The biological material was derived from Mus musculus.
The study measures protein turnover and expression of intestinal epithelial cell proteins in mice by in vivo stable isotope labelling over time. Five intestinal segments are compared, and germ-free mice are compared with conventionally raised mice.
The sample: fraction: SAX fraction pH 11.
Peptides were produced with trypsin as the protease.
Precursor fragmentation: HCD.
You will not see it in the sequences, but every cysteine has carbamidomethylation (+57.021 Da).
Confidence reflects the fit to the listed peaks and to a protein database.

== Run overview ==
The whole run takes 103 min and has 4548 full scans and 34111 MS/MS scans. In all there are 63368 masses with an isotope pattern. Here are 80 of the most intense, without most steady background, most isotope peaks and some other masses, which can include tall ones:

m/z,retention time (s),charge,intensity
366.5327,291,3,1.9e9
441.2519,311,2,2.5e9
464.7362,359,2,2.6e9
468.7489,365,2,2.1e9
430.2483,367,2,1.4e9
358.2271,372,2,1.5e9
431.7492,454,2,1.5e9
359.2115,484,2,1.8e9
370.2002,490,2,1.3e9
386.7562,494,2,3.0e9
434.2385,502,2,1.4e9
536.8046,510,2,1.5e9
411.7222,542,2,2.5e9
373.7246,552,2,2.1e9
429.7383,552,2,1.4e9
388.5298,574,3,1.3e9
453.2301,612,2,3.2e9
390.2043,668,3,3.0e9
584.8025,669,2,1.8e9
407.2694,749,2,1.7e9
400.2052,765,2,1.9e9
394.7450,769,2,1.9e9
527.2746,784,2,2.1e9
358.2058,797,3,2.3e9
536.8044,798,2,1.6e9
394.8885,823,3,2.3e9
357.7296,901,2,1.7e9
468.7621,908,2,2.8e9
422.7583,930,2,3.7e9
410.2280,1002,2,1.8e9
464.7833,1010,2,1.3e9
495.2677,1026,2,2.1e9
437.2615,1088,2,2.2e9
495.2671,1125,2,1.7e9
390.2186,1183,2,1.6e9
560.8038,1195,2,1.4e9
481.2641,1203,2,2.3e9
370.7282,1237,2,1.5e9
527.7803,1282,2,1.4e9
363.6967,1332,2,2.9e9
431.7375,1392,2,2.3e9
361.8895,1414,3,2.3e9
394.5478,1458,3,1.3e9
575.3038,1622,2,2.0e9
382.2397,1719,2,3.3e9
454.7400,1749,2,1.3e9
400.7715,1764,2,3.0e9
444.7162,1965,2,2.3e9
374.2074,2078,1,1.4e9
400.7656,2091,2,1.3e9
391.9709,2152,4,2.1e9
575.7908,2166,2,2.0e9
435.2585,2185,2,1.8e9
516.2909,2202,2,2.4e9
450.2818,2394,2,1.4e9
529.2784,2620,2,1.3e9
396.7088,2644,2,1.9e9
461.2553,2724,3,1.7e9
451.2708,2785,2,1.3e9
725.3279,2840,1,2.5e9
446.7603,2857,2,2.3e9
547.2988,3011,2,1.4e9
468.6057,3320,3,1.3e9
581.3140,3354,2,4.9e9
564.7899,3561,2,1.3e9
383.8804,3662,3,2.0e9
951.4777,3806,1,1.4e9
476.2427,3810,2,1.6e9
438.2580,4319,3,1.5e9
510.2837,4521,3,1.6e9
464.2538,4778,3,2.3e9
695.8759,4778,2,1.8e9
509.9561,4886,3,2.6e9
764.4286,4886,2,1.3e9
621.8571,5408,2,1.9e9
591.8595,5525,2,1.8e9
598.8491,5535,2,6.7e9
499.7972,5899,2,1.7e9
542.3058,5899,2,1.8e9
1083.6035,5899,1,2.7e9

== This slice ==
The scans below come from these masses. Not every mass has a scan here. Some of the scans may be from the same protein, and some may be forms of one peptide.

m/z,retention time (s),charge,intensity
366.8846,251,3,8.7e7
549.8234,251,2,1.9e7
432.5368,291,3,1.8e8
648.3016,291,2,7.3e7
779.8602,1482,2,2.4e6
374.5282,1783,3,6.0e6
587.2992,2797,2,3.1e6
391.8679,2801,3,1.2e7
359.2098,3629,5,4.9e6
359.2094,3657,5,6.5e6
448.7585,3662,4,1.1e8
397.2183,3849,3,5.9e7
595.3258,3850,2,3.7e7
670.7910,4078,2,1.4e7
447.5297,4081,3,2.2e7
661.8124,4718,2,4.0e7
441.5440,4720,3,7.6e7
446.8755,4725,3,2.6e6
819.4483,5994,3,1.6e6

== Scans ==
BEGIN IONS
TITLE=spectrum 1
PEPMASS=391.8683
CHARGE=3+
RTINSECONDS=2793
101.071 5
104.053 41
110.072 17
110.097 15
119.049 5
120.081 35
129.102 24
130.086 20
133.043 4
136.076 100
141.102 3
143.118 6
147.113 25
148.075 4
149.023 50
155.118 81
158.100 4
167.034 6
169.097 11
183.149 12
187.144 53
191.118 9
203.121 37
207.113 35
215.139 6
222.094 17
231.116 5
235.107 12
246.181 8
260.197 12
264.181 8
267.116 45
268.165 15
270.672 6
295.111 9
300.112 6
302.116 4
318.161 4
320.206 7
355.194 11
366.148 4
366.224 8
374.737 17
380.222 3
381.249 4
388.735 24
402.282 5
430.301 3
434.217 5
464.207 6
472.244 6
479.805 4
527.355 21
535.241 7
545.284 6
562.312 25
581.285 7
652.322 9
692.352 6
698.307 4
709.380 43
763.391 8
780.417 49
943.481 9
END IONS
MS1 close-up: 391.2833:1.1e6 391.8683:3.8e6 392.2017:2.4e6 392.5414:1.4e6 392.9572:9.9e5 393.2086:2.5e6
Marked peaks: immonium M = 104.053, immonium F = 120.081, y1-H2O = 129.102, y1-NH3 = 130.086, immonium C(cam) = 133.043, immonium Y = 136.076, y1 = 147.113, a2 = 203.121, internal-YA-CO = 207.113, b2 = 231.116, internal-YA = 235.107, y2 = 246.181, internal-MY-CO = 267.116, internal-MY = 295.111, y5(2+) = 355.194, internal-MYA = 366.148, y3 = 402.282, internal-FCR = 464.207, y7(2+) = 472.244, internal-AFCR = 535.241, y4-NH3 = 545.284, y4 = 562.312, y5-NH3 = 692.352, y5 = 709.380, y6-NH3 = 763.391, y6 = 780.417, y7 = 943.481
Plausible peptides:
#1 VMYAFCRVK	0.99
Source protein: Drebrin-like protein (Dbnl, Q62418)

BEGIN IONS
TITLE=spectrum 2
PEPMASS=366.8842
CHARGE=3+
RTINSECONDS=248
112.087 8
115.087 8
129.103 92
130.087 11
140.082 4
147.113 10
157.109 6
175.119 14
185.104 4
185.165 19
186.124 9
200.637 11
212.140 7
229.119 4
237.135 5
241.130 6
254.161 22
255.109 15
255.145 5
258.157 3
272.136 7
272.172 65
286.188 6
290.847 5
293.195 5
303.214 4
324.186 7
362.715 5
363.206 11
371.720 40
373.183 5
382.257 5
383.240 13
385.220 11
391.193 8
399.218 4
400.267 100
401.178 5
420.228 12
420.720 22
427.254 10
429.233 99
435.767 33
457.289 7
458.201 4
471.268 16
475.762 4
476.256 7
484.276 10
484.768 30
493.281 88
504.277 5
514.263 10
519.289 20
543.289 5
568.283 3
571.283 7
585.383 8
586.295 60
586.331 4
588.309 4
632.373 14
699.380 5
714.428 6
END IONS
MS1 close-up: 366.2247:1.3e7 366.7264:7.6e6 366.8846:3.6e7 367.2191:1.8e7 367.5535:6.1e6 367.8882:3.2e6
Marked peaks: immonium R-NH3 = 112.087, y1-H2O = 129.103, y1-NH3 = 130.087, y1 = 147.113, y3(2+) = 200.637, b2 = 229.119, y2-NH3 = 286.188, y7(3+) = 290.847, y5(2+) = 293.195, y2 = 303.214, y3-H2O = 382.257, y3-NH3 = 383.240, b3 = 385.220, y3 = 400.267, internal-DRE = 401.178, y7-NH3(2+) = 427.254, y7(2+) = 435.767, internal-DREG = 458.201, internal-REGK = 471.268, y8-H2O(2+) = 484.276, y8-NH3(2+) = 484.768, y8(2+) = 493.281, b4 = 514.263, a5 = 543.289, b5 = 571.283, y5 = 585.383, b6 = 699.380, y6 = 714.428
Plausible peptides:
#1 IDREGKPRK	0.99
Source protein: Small ribosomal subunit protein eS12 (Rps12, P63323)

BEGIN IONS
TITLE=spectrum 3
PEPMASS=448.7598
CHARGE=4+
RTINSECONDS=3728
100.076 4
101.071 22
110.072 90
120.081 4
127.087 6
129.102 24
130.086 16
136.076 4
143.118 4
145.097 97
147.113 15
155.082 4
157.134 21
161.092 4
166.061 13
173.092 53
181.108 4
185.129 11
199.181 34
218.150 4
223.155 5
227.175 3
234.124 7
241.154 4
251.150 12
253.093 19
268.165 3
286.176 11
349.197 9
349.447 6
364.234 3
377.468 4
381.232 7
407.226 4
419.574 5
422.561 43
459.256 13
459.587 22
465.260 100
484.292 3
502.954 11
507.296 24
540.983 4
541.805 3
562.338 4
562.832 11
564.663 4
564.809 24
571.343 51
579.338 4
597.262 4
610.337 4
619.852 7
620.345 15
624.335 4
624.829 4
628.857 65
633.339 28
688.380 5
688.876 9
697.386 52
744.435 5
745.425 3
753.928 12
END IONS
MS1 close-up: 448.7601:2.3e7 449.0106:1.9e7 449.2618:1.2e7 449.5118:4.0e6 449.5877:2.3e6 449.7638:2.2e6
Marked peaks: immonium H = 110.072, y1-H2O = 129.102, y1-NH3 = 130.086, y3(2+) = 145.097, y1 = 147.113, b2-H2O = 155.082, internal-AL-CO = 157.134, b2 = 173.092, internal-AL = 185.129, internal-LI-CO = 199.181, y2 = 218.150, internal-IH-CO = 223.155, internal-LI = 227.175, internal-IH = 251.150, internal-HD = 253.093, b3-H2O = 268.165, b3 = 286.176, internal-LIH = 364.234, y14(4+) = 377.468, y11(3+) = 381.232, y12(3+) = 419.574, y13(3+) = 465.260, y14(3+) = 502.954, y11-H2O(2+) = 562.338, y11-NH3(2+) = 562.832, y11(2+) = 571.343, y12-H2O(2+) = 619.852, y12-NH3(2+) = 620.345, y12(2+) = 628.857, b6-H2O = 633.339, y13-H2O(2+) = 688.380, y13-NH3(2+) = 688.876, y13(2+) = 697.386, y7 = 744.435, y14(2+) = 753.928
Plausible peptides:
#1 TALIHDGLARGIREAAK	0.99
Source protein: Small ribosomal subunit protein eS12 (Rps12, P63323)

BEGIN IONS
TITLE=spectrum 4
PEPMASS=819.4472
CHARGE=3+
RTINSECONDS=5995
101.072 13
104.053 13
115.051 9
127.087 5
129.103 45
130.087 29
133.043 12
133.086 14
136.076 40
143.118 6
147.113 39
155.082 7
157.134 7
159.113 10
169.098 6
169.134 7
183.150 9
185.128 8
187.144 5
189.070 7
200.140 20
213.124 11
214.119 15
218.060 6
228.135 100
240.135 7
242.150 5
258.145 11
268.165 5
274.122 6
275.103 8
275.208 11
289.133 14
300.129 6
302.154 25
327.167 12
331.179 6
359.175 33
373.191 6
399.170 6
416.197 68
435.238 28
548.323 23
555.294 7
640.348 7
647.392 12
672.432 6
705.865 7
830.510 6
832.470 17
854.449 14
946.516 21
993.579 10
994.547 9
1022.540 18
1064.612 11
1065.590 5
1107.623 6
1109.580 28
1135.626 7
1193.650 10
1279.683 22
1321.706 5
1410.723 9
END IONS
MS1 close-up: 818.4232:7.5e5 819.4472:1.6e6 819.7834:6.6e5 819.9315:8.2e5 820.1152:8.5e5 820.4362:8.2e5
Marked peaks: immonium Q = 101.072, y1-H2O = 129.103, y1-NH3 = 130.087, immonium Y = 136.076, y1 = 147.113, a2 = 185.128, b2 = 213.124, y2-H2O = 258.145, b3 = 327.167, y7 = 830.510, b8 = 854.449, y8 = 993.579, a10 = 994.547, b10 = 1022.540, y9 = 1064.612, y19(2+) = 1065.590, a11 = 1107.623, b11 = 1135.626, y10 = 1193.650, y11 = 1321.706
Plausible peptides:
#1 [+42.0106]-AVNLSRNGPALQEAYVRVVTEK	0.90
Source protein: Drebrin-like protein (Dbnl, Q62418)

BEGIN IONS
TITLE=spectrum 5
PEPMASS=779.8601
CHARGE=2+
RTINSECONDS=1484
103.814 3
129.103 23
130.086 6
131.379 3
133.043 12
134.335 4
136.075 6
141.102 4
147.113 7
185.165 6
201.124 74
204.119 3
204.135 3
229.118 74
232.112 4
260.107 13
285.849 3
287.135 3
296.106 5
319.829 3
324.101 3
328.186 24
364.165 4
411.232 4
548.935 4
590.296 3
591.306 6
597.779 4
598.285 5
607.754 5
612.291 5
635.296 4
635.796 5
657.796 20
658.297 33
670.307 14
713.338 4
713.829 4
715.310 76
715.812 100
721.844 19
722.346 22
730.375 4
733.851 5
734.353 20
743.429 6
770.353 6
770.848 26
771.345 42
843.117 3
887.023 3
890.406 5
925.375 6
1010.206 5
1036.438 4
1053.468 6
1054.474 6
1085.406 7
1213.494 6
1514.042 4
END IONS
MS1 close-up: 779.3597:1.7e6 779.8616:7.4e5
Marked peaks: y1-H2O = 129.103, y1-NH3 = 130.086, immonium C(cam) = 133.043, immonium Y = 136.075, y1 = 147.113, a2 = 201.124, b2 = 229.118, b3 = 328.186, y3 = 364.165, y5 = 591.306, b9(2+) = 597.779, b9(2+) iso1 = 598.285, y11(2+) = 721.844, y11(2+) iso1 = 722.346, y6-NH3 = 730.375, precursor-H2O(2+) = 770.353, precursor-NH3(2+) = 770.848, precursor-NH3(2+) iso1 = 771.345, y7-NH3 = 890.406, y8-NH3 = 1053.468, y8-NH3 iso1 = 1054.474, y9-NH3 = 1213.494
Plausible peptides:
#1 DLVCYCRARGCK selected as M+1	0.99
Source protein: Alpha-defensin 24 (Defa24, Q5G865) (or a close relative)

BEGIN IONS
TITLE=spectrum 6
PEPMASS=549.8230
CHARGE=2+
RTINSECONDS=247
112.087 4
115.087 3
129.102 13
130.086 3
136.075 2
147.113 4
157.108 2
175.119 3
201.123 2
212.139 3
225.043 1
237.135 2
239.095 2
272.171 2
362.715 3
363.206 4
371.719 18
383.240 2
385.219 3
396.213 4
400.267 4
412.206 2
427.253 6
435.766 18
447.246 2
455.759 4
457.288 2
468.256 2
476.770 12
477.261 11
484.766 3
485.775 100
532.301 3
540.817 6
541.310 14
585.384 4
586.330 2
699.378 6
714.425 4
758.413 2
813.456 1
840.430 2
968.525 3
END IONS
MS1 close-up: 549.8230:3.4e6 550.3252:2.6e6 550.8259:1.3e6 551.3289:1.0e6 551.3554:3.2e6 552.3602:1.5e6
The same neutral mass as scan 2, in a different charge state and at about the same time. Recurring here: that scan's b3, b6, y1, y3, y5, y6 and y7(2+).
Marked peaks: immonium R-NH3 = 112.087, y1-H2O = 129.102, y1-NH3 = 130.086, y1 = 147.113, a2 = 201.123, y3-NH3 = 383.240, b3 = 385.219, y3 = 400.267, y7-NH3(2+) = 427.253, y7(2+) = 435.766, b8-NH3(2+) = 468.256, b8(2+) = 476.770, y8-NH3(2+) = 484.766, precursor-H2O(2+) = 540.817, precursor-NH3(2+) = 541.310, y5 = 585.384, b6 = 699.378, y6 = 714.425, y8-NH3 = 968.525
Plausible peptides:
#1 IDREGKPRK	0.99
Source protein: Small ribosomal subunit protein eS12 (Rps12, P63323)

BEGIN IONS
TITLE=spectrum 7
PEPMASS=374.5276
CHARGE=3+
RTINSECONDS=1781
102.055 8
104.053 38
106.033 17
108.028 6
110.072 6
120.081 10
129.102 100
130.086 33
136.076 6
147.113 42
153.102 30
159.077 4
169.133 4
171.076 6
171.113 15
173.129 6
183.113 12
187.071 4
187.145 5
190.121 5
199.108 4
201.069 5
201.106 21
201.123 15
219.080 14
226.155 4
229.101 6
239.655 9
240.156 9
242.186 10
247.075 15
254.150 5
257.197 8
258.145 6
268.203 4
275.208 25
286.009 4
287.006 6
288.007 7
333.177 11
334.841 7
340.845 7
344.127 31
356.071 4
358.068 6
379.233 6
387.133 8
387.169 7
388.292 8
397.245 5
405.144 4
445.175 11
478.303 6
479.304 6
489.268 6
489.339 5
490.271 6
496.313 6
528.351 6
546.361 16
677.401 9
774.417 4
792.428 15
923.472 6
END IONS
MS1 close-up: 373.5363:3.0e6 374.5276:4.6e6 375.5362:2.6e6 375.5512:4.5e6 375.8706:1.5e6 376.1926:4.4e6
Marked peaks: immonium M = 104.053, y1-H2O = 129.102, y1-NH3 = 130.086, y1 = 147.113, a2 = 171.113, b2 = 199.108, y2-H2O = 257.197, y2 = 275.208, y9(3+) = 340.845, internal-PMD = 344.127, y3 = 388.292, internal-DMGT = 405.144, b4 = 445.175, y4 = 489.339, y5-H2O = 528.351, y5 = 546.361, y6 = 677.401, y7-H2O = 774.417, y7 = 792.428, y8 = 923.472
Plausible peptides:
#1 TPMDMGTIKK	0.99
Source protein: Bromodomain-containing protein 4 (Brd4, Q9ESU6)

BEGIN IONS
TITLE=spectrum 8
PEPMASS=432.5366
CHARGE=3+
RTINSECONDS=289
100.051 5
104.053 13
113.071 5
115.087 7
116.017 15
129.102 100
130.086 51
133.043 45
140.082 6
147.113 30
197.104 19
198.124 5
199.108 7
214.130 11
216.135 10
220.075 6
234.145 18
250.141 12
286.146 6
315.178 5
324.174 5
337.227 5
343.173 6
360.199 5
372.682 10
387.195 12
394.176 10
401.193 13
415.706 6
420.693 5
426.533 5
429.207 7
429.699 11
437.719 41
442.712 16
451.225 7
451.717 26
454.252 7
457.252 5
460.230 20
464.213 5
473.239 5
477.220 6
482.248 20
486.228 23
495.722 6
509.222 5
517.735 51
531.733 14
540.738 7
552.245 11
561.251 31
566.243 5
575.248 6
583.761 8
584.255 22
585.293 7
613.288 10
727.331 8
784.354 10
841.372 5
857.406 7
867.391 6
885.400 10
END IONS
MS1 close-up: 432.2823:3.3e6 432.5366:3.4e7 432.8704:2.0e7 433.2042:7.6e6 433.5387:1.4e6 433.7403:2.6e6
Marked peaks: immonium M = 104.053, y1-H2O = 129.102, y1-NH3 = 130.086, immonium C(cam) = 133.043, y1 = 147.113, b2-NH3 = 197.104, b2 = 214.130, y2-H2O = 216.135, y2 = 234.145, b4(2+) = 250.141, a3 = 315.178, b3 = 343.173, b6(2+) = 372.682, y3 = 394.176, b7(2+) = 401.193, precursor-H2O(3+) = 426.533, b8-H2O(2+) = 442.712, b8(2+) = 451.717, y8(2+) = 477.220, b4-NH3 = 482.248, b9(2+) = 531.733, y5 = 552.245, b10-H2O(2+) = 566.243, b10(2+) = 575.248, b5-NH3 = 613.288, b6-NH3 = 727.331, b7-NH3 = 784.354, b8-NH3 = 885.400
Plausible peptides:
#1 GRERMNGTCSK	0.99
Source protein: Alpha-defensin 24 (Defa24, Q5G865)

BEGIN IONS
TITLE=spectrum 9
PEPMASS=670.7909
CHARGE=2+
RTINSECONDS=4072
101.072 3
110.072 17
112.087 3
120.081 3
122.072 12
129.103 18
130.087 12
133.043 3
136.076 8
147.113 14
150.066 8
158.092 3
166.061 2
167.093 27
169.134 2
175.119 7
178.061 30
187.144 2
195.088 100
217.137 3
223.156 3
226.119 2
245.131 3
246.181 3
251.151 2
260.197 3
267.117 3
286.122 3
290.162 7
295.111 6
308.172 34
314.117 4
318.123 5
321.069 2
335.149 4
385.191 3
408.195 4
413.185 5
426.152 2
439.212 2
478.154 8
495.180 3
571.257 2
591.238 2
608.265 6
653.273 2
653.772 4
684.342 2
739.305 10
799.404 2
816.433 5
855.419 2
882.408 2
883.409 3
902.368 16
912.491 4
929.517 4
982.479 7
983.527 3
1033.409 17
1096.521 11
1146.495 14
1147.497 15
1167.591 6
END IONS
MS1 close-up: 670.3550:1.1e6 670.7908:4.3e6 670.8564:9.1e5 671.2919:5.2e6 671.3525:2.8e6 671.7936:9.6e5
Marked peaks: immonium H = 110.072, immonium R-NH3 = 112.087, immonium C(cam) = 133.043, immonium Y = 136.076, y1-NH3 = 158.092, a2 = 167.093, y1 = 175.119, b2 = 195.088, internal-LM-CO = 217.137, internal-HL-CO = 223.156, internal-LM = 245.131, internal-HL = 251.151, internal-MY-CO = 267.117, b3-H2O = 290.162, internal-MY = 295.111, b3 = 308.172, y2-NH3 = 318.123, internal-CC = 321.069, y2 = 335.149, internal-LMY = 408.195, internal-MYM = 426.152, b4 = 439.212, y3-NH3 = 478.154, y3 = 495.180, y4-NH3 = 591.238, y4 = 608.265, y5 = 739.305, y6 = 902.368, y7 = 1033.409, y8 = 1146.495, y8 iso1 = 1147.497
Plausible peptides:
#1 GHLMYMLCCR	0.99
Source protein: a variant or close relative of Alpha-defensin 24 (Defa24, Q5G865)

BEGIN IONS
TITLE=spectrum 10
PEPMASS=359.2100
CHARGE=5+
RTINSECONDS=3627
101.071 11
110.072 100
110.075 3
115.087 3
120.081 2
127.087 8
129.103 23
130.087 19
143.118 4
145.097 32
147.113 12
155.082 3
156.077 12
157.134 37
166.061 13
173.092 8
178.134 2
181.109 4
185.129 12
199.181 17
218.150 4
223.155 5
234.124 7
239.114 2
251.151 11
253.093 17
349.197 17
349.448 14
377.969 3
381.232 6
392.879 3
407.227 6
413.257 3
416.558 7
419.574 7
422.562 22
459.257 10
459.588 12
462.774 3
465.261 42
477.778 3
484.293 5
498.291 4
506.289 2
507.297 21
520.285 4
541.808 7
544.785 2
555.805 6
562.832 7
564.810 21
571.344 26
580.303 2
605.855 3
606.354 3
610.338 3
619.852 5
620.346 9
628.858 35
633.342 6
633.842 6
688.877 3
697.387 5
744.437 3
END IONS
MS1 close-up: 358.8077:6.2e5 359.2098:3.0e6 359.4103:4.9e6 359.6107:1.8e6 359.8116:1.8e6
Same neutral mass as scan 3, in a different charge state, but 2 min earlier. Shared peaks include that scan's y3(2+), y7, y11(2+), y11(3+), y12(2+), y12(3+), y13(2+) and y13(3+).
Marked peaks: immonium H = 110.072, y1-H2O = 129.103, y1-NH3 = 130.087, y3(2+) = 145.097, y1 = 147.113, b2-H2O = 155.082, internal-AL-CO = 157.134, b2 = 173.092, internal-AL = 185.129, y2 = 218.150, internal-IH-CO = 223.155, internal-IH = 251.151, internal-HD = 253.093, y11(3+) = 381.232, y12(3+) = 419.574, y13(3+) = 465.261, y9-NH3(2+) = 477.778, y11-NH3(2+) = 562.832, y11(2+) = 571.344, y12-H2O(2+) = 619.852, y12-NH3(2+) = 620.346, y12(2+) = 628.858, b6-H2O = 633.342, y13-NH3(2+) = 688.877, y13(2+) = 697.387, y7 = 744.437
Plausible peptides:
#1 TALIHDGLARGIREAAK	0.99
Source protein: Small ribosomal subunit protein eS12 (Rps12, P63323)

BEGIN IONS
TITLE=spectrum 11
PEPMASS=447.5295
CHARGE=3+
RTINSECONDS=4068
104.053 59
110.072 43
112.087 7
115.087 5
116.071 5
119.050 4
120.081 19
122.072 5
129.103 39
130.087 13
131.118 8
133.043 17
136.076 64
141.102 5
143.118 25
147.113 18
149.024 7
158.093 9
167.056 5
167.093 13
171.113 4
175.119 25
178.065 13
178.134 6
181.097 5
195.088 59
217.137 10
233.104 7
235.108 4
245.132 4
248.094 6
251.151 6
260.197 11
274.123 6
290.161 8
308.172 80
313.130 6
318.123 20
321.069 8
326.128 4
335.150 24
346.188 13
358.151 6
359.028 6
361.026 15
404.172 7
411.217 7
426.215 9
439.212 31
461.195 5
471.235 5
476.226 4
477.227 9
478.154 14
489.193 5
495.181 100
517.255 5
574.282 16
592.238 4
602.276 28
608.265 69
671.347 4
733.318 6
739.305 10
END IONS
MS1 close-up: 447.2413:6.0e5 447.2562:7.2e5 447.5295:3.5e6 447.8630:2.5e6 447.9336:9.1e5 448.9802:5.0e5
The same neutral mass as scan 9, in a different charge state and at about the same time. Shared peaks include that scan's b2, b3, b4, y1, y2, y3, y4 and y5.
Marked peaks: immonium M = 104.053, immonium H = 110.072, immonium R-NH3 = 112.087, immonium C(cam) = 133.043, immonium Y = 136.076, y1-NH3 = 158.093, a2 = 167.093, y1 = 175.119, b2 = 195.088, internal-LM-CO = 217.137, internal-LM = 245.132, y3(2+) = 248.094, internal-HL = 251.151, internal-LC = 274.123, b3-H2O = 290.161, b3 = 308.172, y2-NH3 = 318.123, internal-CC = 321.069, y2 = 335.150, a4 = 411.217, b4 = 439.212, y3-NH3 = 478.154, y3 = 495.181, a5 = 574.282, b5 = 602.276, y4 = 608.265, b6 = 733.318, y5 = 739.305
Plausible peptides:
#1 GHLMYMLCCR	0.99
Source protein: a variant or close relative of Alpha-defensin 24 (Defa24, Q5G865)

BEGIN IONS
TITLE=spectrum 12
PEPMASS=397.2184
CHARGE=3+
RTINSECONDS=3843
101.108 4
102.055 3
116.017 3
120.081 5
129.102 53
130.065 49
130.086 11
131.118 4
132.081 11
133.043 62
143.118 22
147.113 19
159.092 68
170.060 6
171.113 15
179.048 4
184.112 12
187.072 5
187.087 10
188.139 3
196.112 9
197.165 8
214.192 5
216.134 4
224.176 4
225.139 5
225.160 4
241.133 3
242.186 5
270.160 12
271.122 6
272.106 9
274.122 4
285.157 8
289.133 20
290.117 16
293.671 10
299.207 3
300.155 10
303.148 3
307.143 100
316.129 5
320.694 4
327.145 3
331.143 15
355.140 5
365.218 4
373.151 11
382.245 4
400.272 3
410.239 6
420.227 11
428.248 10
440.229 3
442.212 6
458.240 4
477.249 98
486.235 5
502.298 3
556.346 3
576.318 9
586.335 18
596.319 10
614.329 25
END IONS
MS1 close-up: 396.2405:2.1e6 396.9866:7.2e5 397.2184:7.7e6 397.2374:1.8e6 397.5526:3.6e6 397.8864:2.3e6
Marked peaks: a1 = 101.108, immonium E = 102.055, y1-H2O = 129.102, y1-NH3 = 130.086, immonium C(cam) = 133.043, internal-LG-CO = 143.118, y1 = 147.113, immonium W = 159.092, internal-LG = 171.113, internal-GE = 187.072, a2 = 214.192, b2-H2O = 224.176, b2-NH3 = 225.160, b2 = 242.186, internal-LC = 274.122, y2-H2O = 289.133, y2-NH3 = 290.117, b3 = 299.207, internal-LGE = 300.155, y2 = 307.143, internal-EW = 316.129, internal-GLC = 331.143, internal-GEW-H2O = 355.140, internal-GEW = 373.151, b4-H2O = 410.239, y3 = 420.227, b4 = 428.248, y4 = 477.249, internal-LGEW = 486.235, y5 = 576.318, a5 = 586.335, b5-H2O = 596.319, b5 = 614.329
Plausible peptides:
#1 KLGEWVGLCK	0.99
Source protein: Small ribosomal subunit protein eS12 (Rps12, P63323)

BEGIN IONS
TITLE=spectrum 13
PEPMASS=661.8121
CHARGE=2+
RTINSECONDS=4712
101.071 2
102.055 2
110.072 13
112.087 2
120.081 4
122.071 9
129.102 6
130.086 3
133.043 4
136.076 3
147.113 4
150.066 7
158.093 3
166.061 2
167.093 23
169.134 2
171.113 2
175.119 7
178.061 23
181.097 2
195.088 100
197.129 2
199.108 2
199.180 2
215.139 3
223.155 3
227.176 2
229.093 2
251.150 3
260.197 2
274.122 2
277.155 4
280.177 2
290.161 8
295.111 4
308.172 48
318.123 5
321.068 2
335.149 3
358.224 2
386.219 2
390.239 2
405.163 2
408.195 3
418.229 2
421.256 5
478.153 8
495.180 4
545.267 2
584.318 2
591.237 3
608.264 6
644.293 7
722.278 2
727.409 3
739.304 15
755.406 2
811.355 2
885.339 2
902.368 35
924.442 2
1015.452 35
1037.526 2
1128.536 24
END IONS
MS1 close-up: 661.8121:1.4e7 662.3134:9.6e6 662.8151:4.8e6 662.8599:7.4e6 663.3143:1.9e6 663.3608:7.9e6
Marked peaks: immonium H = 110.072, immonium R-NH3 = 112.087, immonium C(cam) = 133.043, immonium Y = 136.076, y1-NH3 = 158.093, a2 = 167.093, y1 = 175.119, b2 = 195.088, internal-LL-CO = 199.180, internal-HL-CO = 223.155, internal-LL = 227.176, internal-HL = 251.150, internal-LC = 274.122, internal-LY = 277.155, a3 = 280.177, b3-H2O = 290.161, internal-YM = 295.111, b3 = 308.172, y2-NH3 = 318.123, internal-CC = 321.068, y2 = 335.149, internal-LLY = 390.239, internal-MLC = 405.163, internal-LYM = 408.195, b4 = 421.256, y3-NH3 = 478.153, y3 = 495.180, b5 = 584.318, y4-NH3 = 591.237, y4 = 608.264, y5-NH3 = 722.278, y5 = 739.304, y6-NH3 = 885.339, y6 = 902.368, y7 = 1015.452, y8 = 1128.536
Plausible peptides:
#1 GHLLYMLCCR	0.99
Source protein: Alpha-defensin 24 (Defa24, Q5G865) (or a close relative)

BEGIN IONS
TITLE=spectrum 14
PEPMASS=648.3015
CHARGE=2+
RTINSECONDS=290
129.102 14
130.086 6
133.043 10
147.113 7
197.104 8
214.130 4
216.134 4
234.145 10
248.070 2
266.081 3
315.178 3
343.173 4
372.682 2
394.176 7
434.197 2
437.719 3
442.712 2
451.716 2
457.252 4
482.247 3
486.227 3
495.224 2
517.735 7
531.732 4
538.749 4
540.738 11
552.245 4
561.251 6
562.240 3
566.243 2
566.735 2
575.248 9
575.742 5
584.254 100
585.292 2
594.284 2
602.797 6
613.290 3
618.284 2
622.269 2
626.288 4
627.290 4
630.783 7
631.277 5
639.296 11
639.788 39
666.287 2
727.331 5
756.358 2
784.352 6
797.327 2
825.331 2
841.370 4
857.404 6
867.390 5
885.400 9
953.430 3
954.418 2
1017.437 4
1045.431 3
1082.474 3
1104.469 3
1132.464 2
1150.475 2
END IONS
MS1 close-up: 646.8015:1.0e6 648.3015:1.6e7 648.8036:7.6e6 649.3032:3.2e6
The same neutral mass as scan 8, in a different charge state and at about the same time. Recurring here: scan 8's b6(2+), b8(2+), b9(2+), b10(2+), y1, y2, y3 and y5.
Marked peaks: y1-H2O = 129.102, y1-NH3 = 130.086, immonium C(cam) = 133.043, y1 = 147.113, b2-NH3 = 197.104, b2 = 214.130, y2-H2O = 216.134, y2 = 234.145, internal-CS = 248.070, a3 = 315.178, b3 = 343.173, b6(2+) = 372.682, y3 = 394.176, b8-H2O(2+) = 442.712, b8(2+) = 451.716, b4-NH3 = 482.247, y4 = 495.224, b9(2+) = 531.732, y5 = 552.245, b10-H2O(2+) = 566.243, b10-NH3(2+) = 566.735, b10(2+) = 575.248, b5-NH3 = 613.290, precursor-H2O(2+) = 639.296, precursor-NH3(2+) = 639.788, y6 = 666.287, b6-NH3 = 727.331, b7-NH3 = 784.352, y7 = 797.327, b8-NH3 = 885.400, y8 = 953.430, b9-NH3 = 1045.431, y9 = 1082.474, b10-NH3 = 1132.464
Plausible peptides:
#1 GRERMNGTCSK	0.99
Source protein: Alpha-defensin 24 (Defa24, Q5G865)

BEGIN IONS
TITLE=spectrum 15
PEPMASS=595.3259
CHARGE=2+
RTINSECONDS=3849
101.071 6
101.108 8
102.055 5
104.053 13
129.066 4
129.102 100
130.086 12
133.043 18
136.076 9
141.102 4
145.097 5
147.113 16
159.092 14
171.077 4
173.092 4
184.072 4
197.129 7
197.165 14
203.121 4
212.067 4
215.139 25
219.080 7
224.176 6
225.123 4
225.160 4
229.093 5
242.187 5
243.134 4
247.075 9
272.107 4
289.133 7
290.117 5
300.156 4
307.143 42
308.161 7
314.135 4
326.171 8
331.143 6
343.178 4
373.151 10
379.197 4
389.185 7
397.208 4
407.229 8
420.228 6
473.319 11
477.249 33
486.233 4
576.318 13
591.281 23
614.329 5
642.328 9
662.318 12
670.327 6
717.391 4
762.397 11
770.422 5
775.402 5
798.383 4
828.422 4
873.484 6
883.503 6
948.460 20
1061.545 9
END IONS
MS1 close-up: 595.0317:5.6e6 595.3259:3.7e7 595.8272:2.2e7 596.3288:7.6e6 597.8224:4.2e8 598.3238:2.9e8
Same neutral mass as scan 12, at another charge and at about the same time. The peaks in common include scan 12's b2, b5, y1, y2, y3, y4 and y5.
Marked peaks: a1 = 101.108, immonium E = 102.055, y1-H2O = 129.102, y1-NH3 = 130.086, immonium C(cam) = 133.043, y1 = 147.113, immonium W = 159.092, b2-H2O = 224.176, b2-NH3 = 225.160, b2 = 242.187, y2-H2O = 289.133, y2-NH3 = 290.117, internal-LGE = 300.156, y2 = 307.143, internal-GLC = 331.143, internal-WVG = 343.178, internal-GEW = 373.151, y3 = 420.228, y4 = 477.249, internal-LGEW = 486.233, y5 = 576.318, b5 = 614.329, y6 = 762.397, b7 = 770.422, b8 = 883.503, y8 = 948.460, y9 = 1061.545
Plausible peptides:
#1 KLGEWVGLCK	0.99
Source protein: Small ribosomal subunit protein eS12 (Rps12, P63323)

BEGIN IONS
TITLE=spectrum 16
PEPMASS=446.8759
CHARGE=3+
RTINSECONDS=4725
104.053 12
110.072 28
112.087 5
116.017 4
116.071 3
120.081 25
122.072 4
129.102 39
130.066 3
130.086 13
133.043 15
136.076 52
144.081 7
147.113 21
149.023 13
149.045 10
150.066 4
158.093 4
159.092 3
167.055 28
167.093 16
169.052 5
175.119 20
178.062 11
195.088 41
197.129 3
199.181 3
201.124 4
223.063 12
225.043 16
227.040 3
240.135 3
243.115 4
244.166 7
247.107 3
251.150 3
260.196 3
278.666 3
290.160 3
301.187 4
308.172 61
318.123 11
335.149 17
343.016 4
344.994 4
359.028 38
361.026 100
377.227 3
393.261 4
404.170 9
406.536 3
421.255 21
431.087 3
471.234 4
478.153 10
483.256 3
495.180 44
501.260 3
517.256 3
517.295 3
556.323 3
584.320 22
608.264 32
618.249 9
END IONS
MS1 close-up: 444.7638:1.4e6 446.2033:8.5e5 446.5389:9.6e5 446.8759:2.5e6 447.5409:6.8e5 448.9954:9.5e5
Against scan 13, this peptide measures about 16.00 Da heavier. The peaks in common include that scan's b2, b3, b4, b5, y1, y2, y3 and y4.
Marked peaks: immonium M = 104.053, immonium H = 110.072, immonium R-NH3 = 112.087, immonium C(cam) = 133.043, immonium Y = 136.076, y1-NH3 = 158.093, a2 = 167.093, y1 = 175.119, b2 = 195.088, internal-HL = 251.150, b3-H2O = 290.160, b3 = 308.172, y2-NH3 = 318.123, y2 = 335.149, a4 = 393.261, b4 = 421.255, y3-NH3 = 478.153, y3 = 495.180, a5 = 556.323, b5 = 584.320, y4 = 608.264
Plausible peptides:
#1 GHLLYM[+15.9949]LCCR	0.99
Source protein: Alpha-defensin 24 (Defa24, Q5G865) (or a close relative)

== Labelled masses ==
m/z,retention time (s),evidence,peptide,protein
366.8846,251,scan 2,IDREGKPRK,Rps12
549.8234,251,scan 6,IDREGKPRK,Rps12
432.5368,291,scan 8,GRERMNGTCSK,Defa24
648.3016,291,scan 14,GRERMNGTCSK,Defa24
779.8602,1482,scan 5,DLVCYCRARGCK selected as M+1,Defa24 (or a close relative)
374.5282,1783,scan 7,TPMDMGTIKK,Brd4
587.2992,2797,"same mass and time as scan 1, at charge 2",VMYAFCRVK,Dbnl
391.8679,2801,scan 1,VMYAFCRVK,Dbnl
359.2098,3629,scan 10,TALIHDGLARGIREAAK,Rps12
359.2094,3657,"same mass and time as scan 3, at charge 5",TALIHDGLARGIREAAK,Rps12
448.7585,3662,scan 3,TALIHDGLARGIREAAK,Rps12
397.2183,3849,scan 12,KLGEWVGLCK,Rps12
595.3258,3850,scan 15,KLGEWVGLCK,Rps12
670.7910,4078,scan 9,GHLMYMLCCR,a variant or close relative of Defa24
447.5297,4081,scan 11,GHLMYMLCCR,a variant or close relative of Defa24
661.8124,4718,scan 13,GHLLYMLCCR,Defa24 (or a close relative)
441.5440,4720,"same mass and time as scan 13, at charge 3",GHLLYMLCCR,Defa24 (or a close relative)
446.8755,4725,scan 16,GHLLYM[+15.9949]LCCR,Defa24 (or a close relative)
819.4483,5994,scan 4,[+42.0106]-AVNLSRNGPALQEAYVRVVTEK,Dbnl

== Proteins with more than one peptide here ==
- Scans 1 and 4: 2 peptides of Drebrin-like protein (Dbnl, Q62418). These scans cover residues 2-23 and 62-70 of its 436 residues.
- Scans 2, 3, 6, 10, 12 and 15: 3 peptides of Small ribosomal subunit protein eS12 (Rps12, P63323). These scans cover residues 24-40 and 84-102 of its 132 residues.
- Scans 5, 8, 9, 11, 13, 14 and 16: 4 peptides of Alpha-defensin 24 (Defa24, Q5G865) or of its close relatives.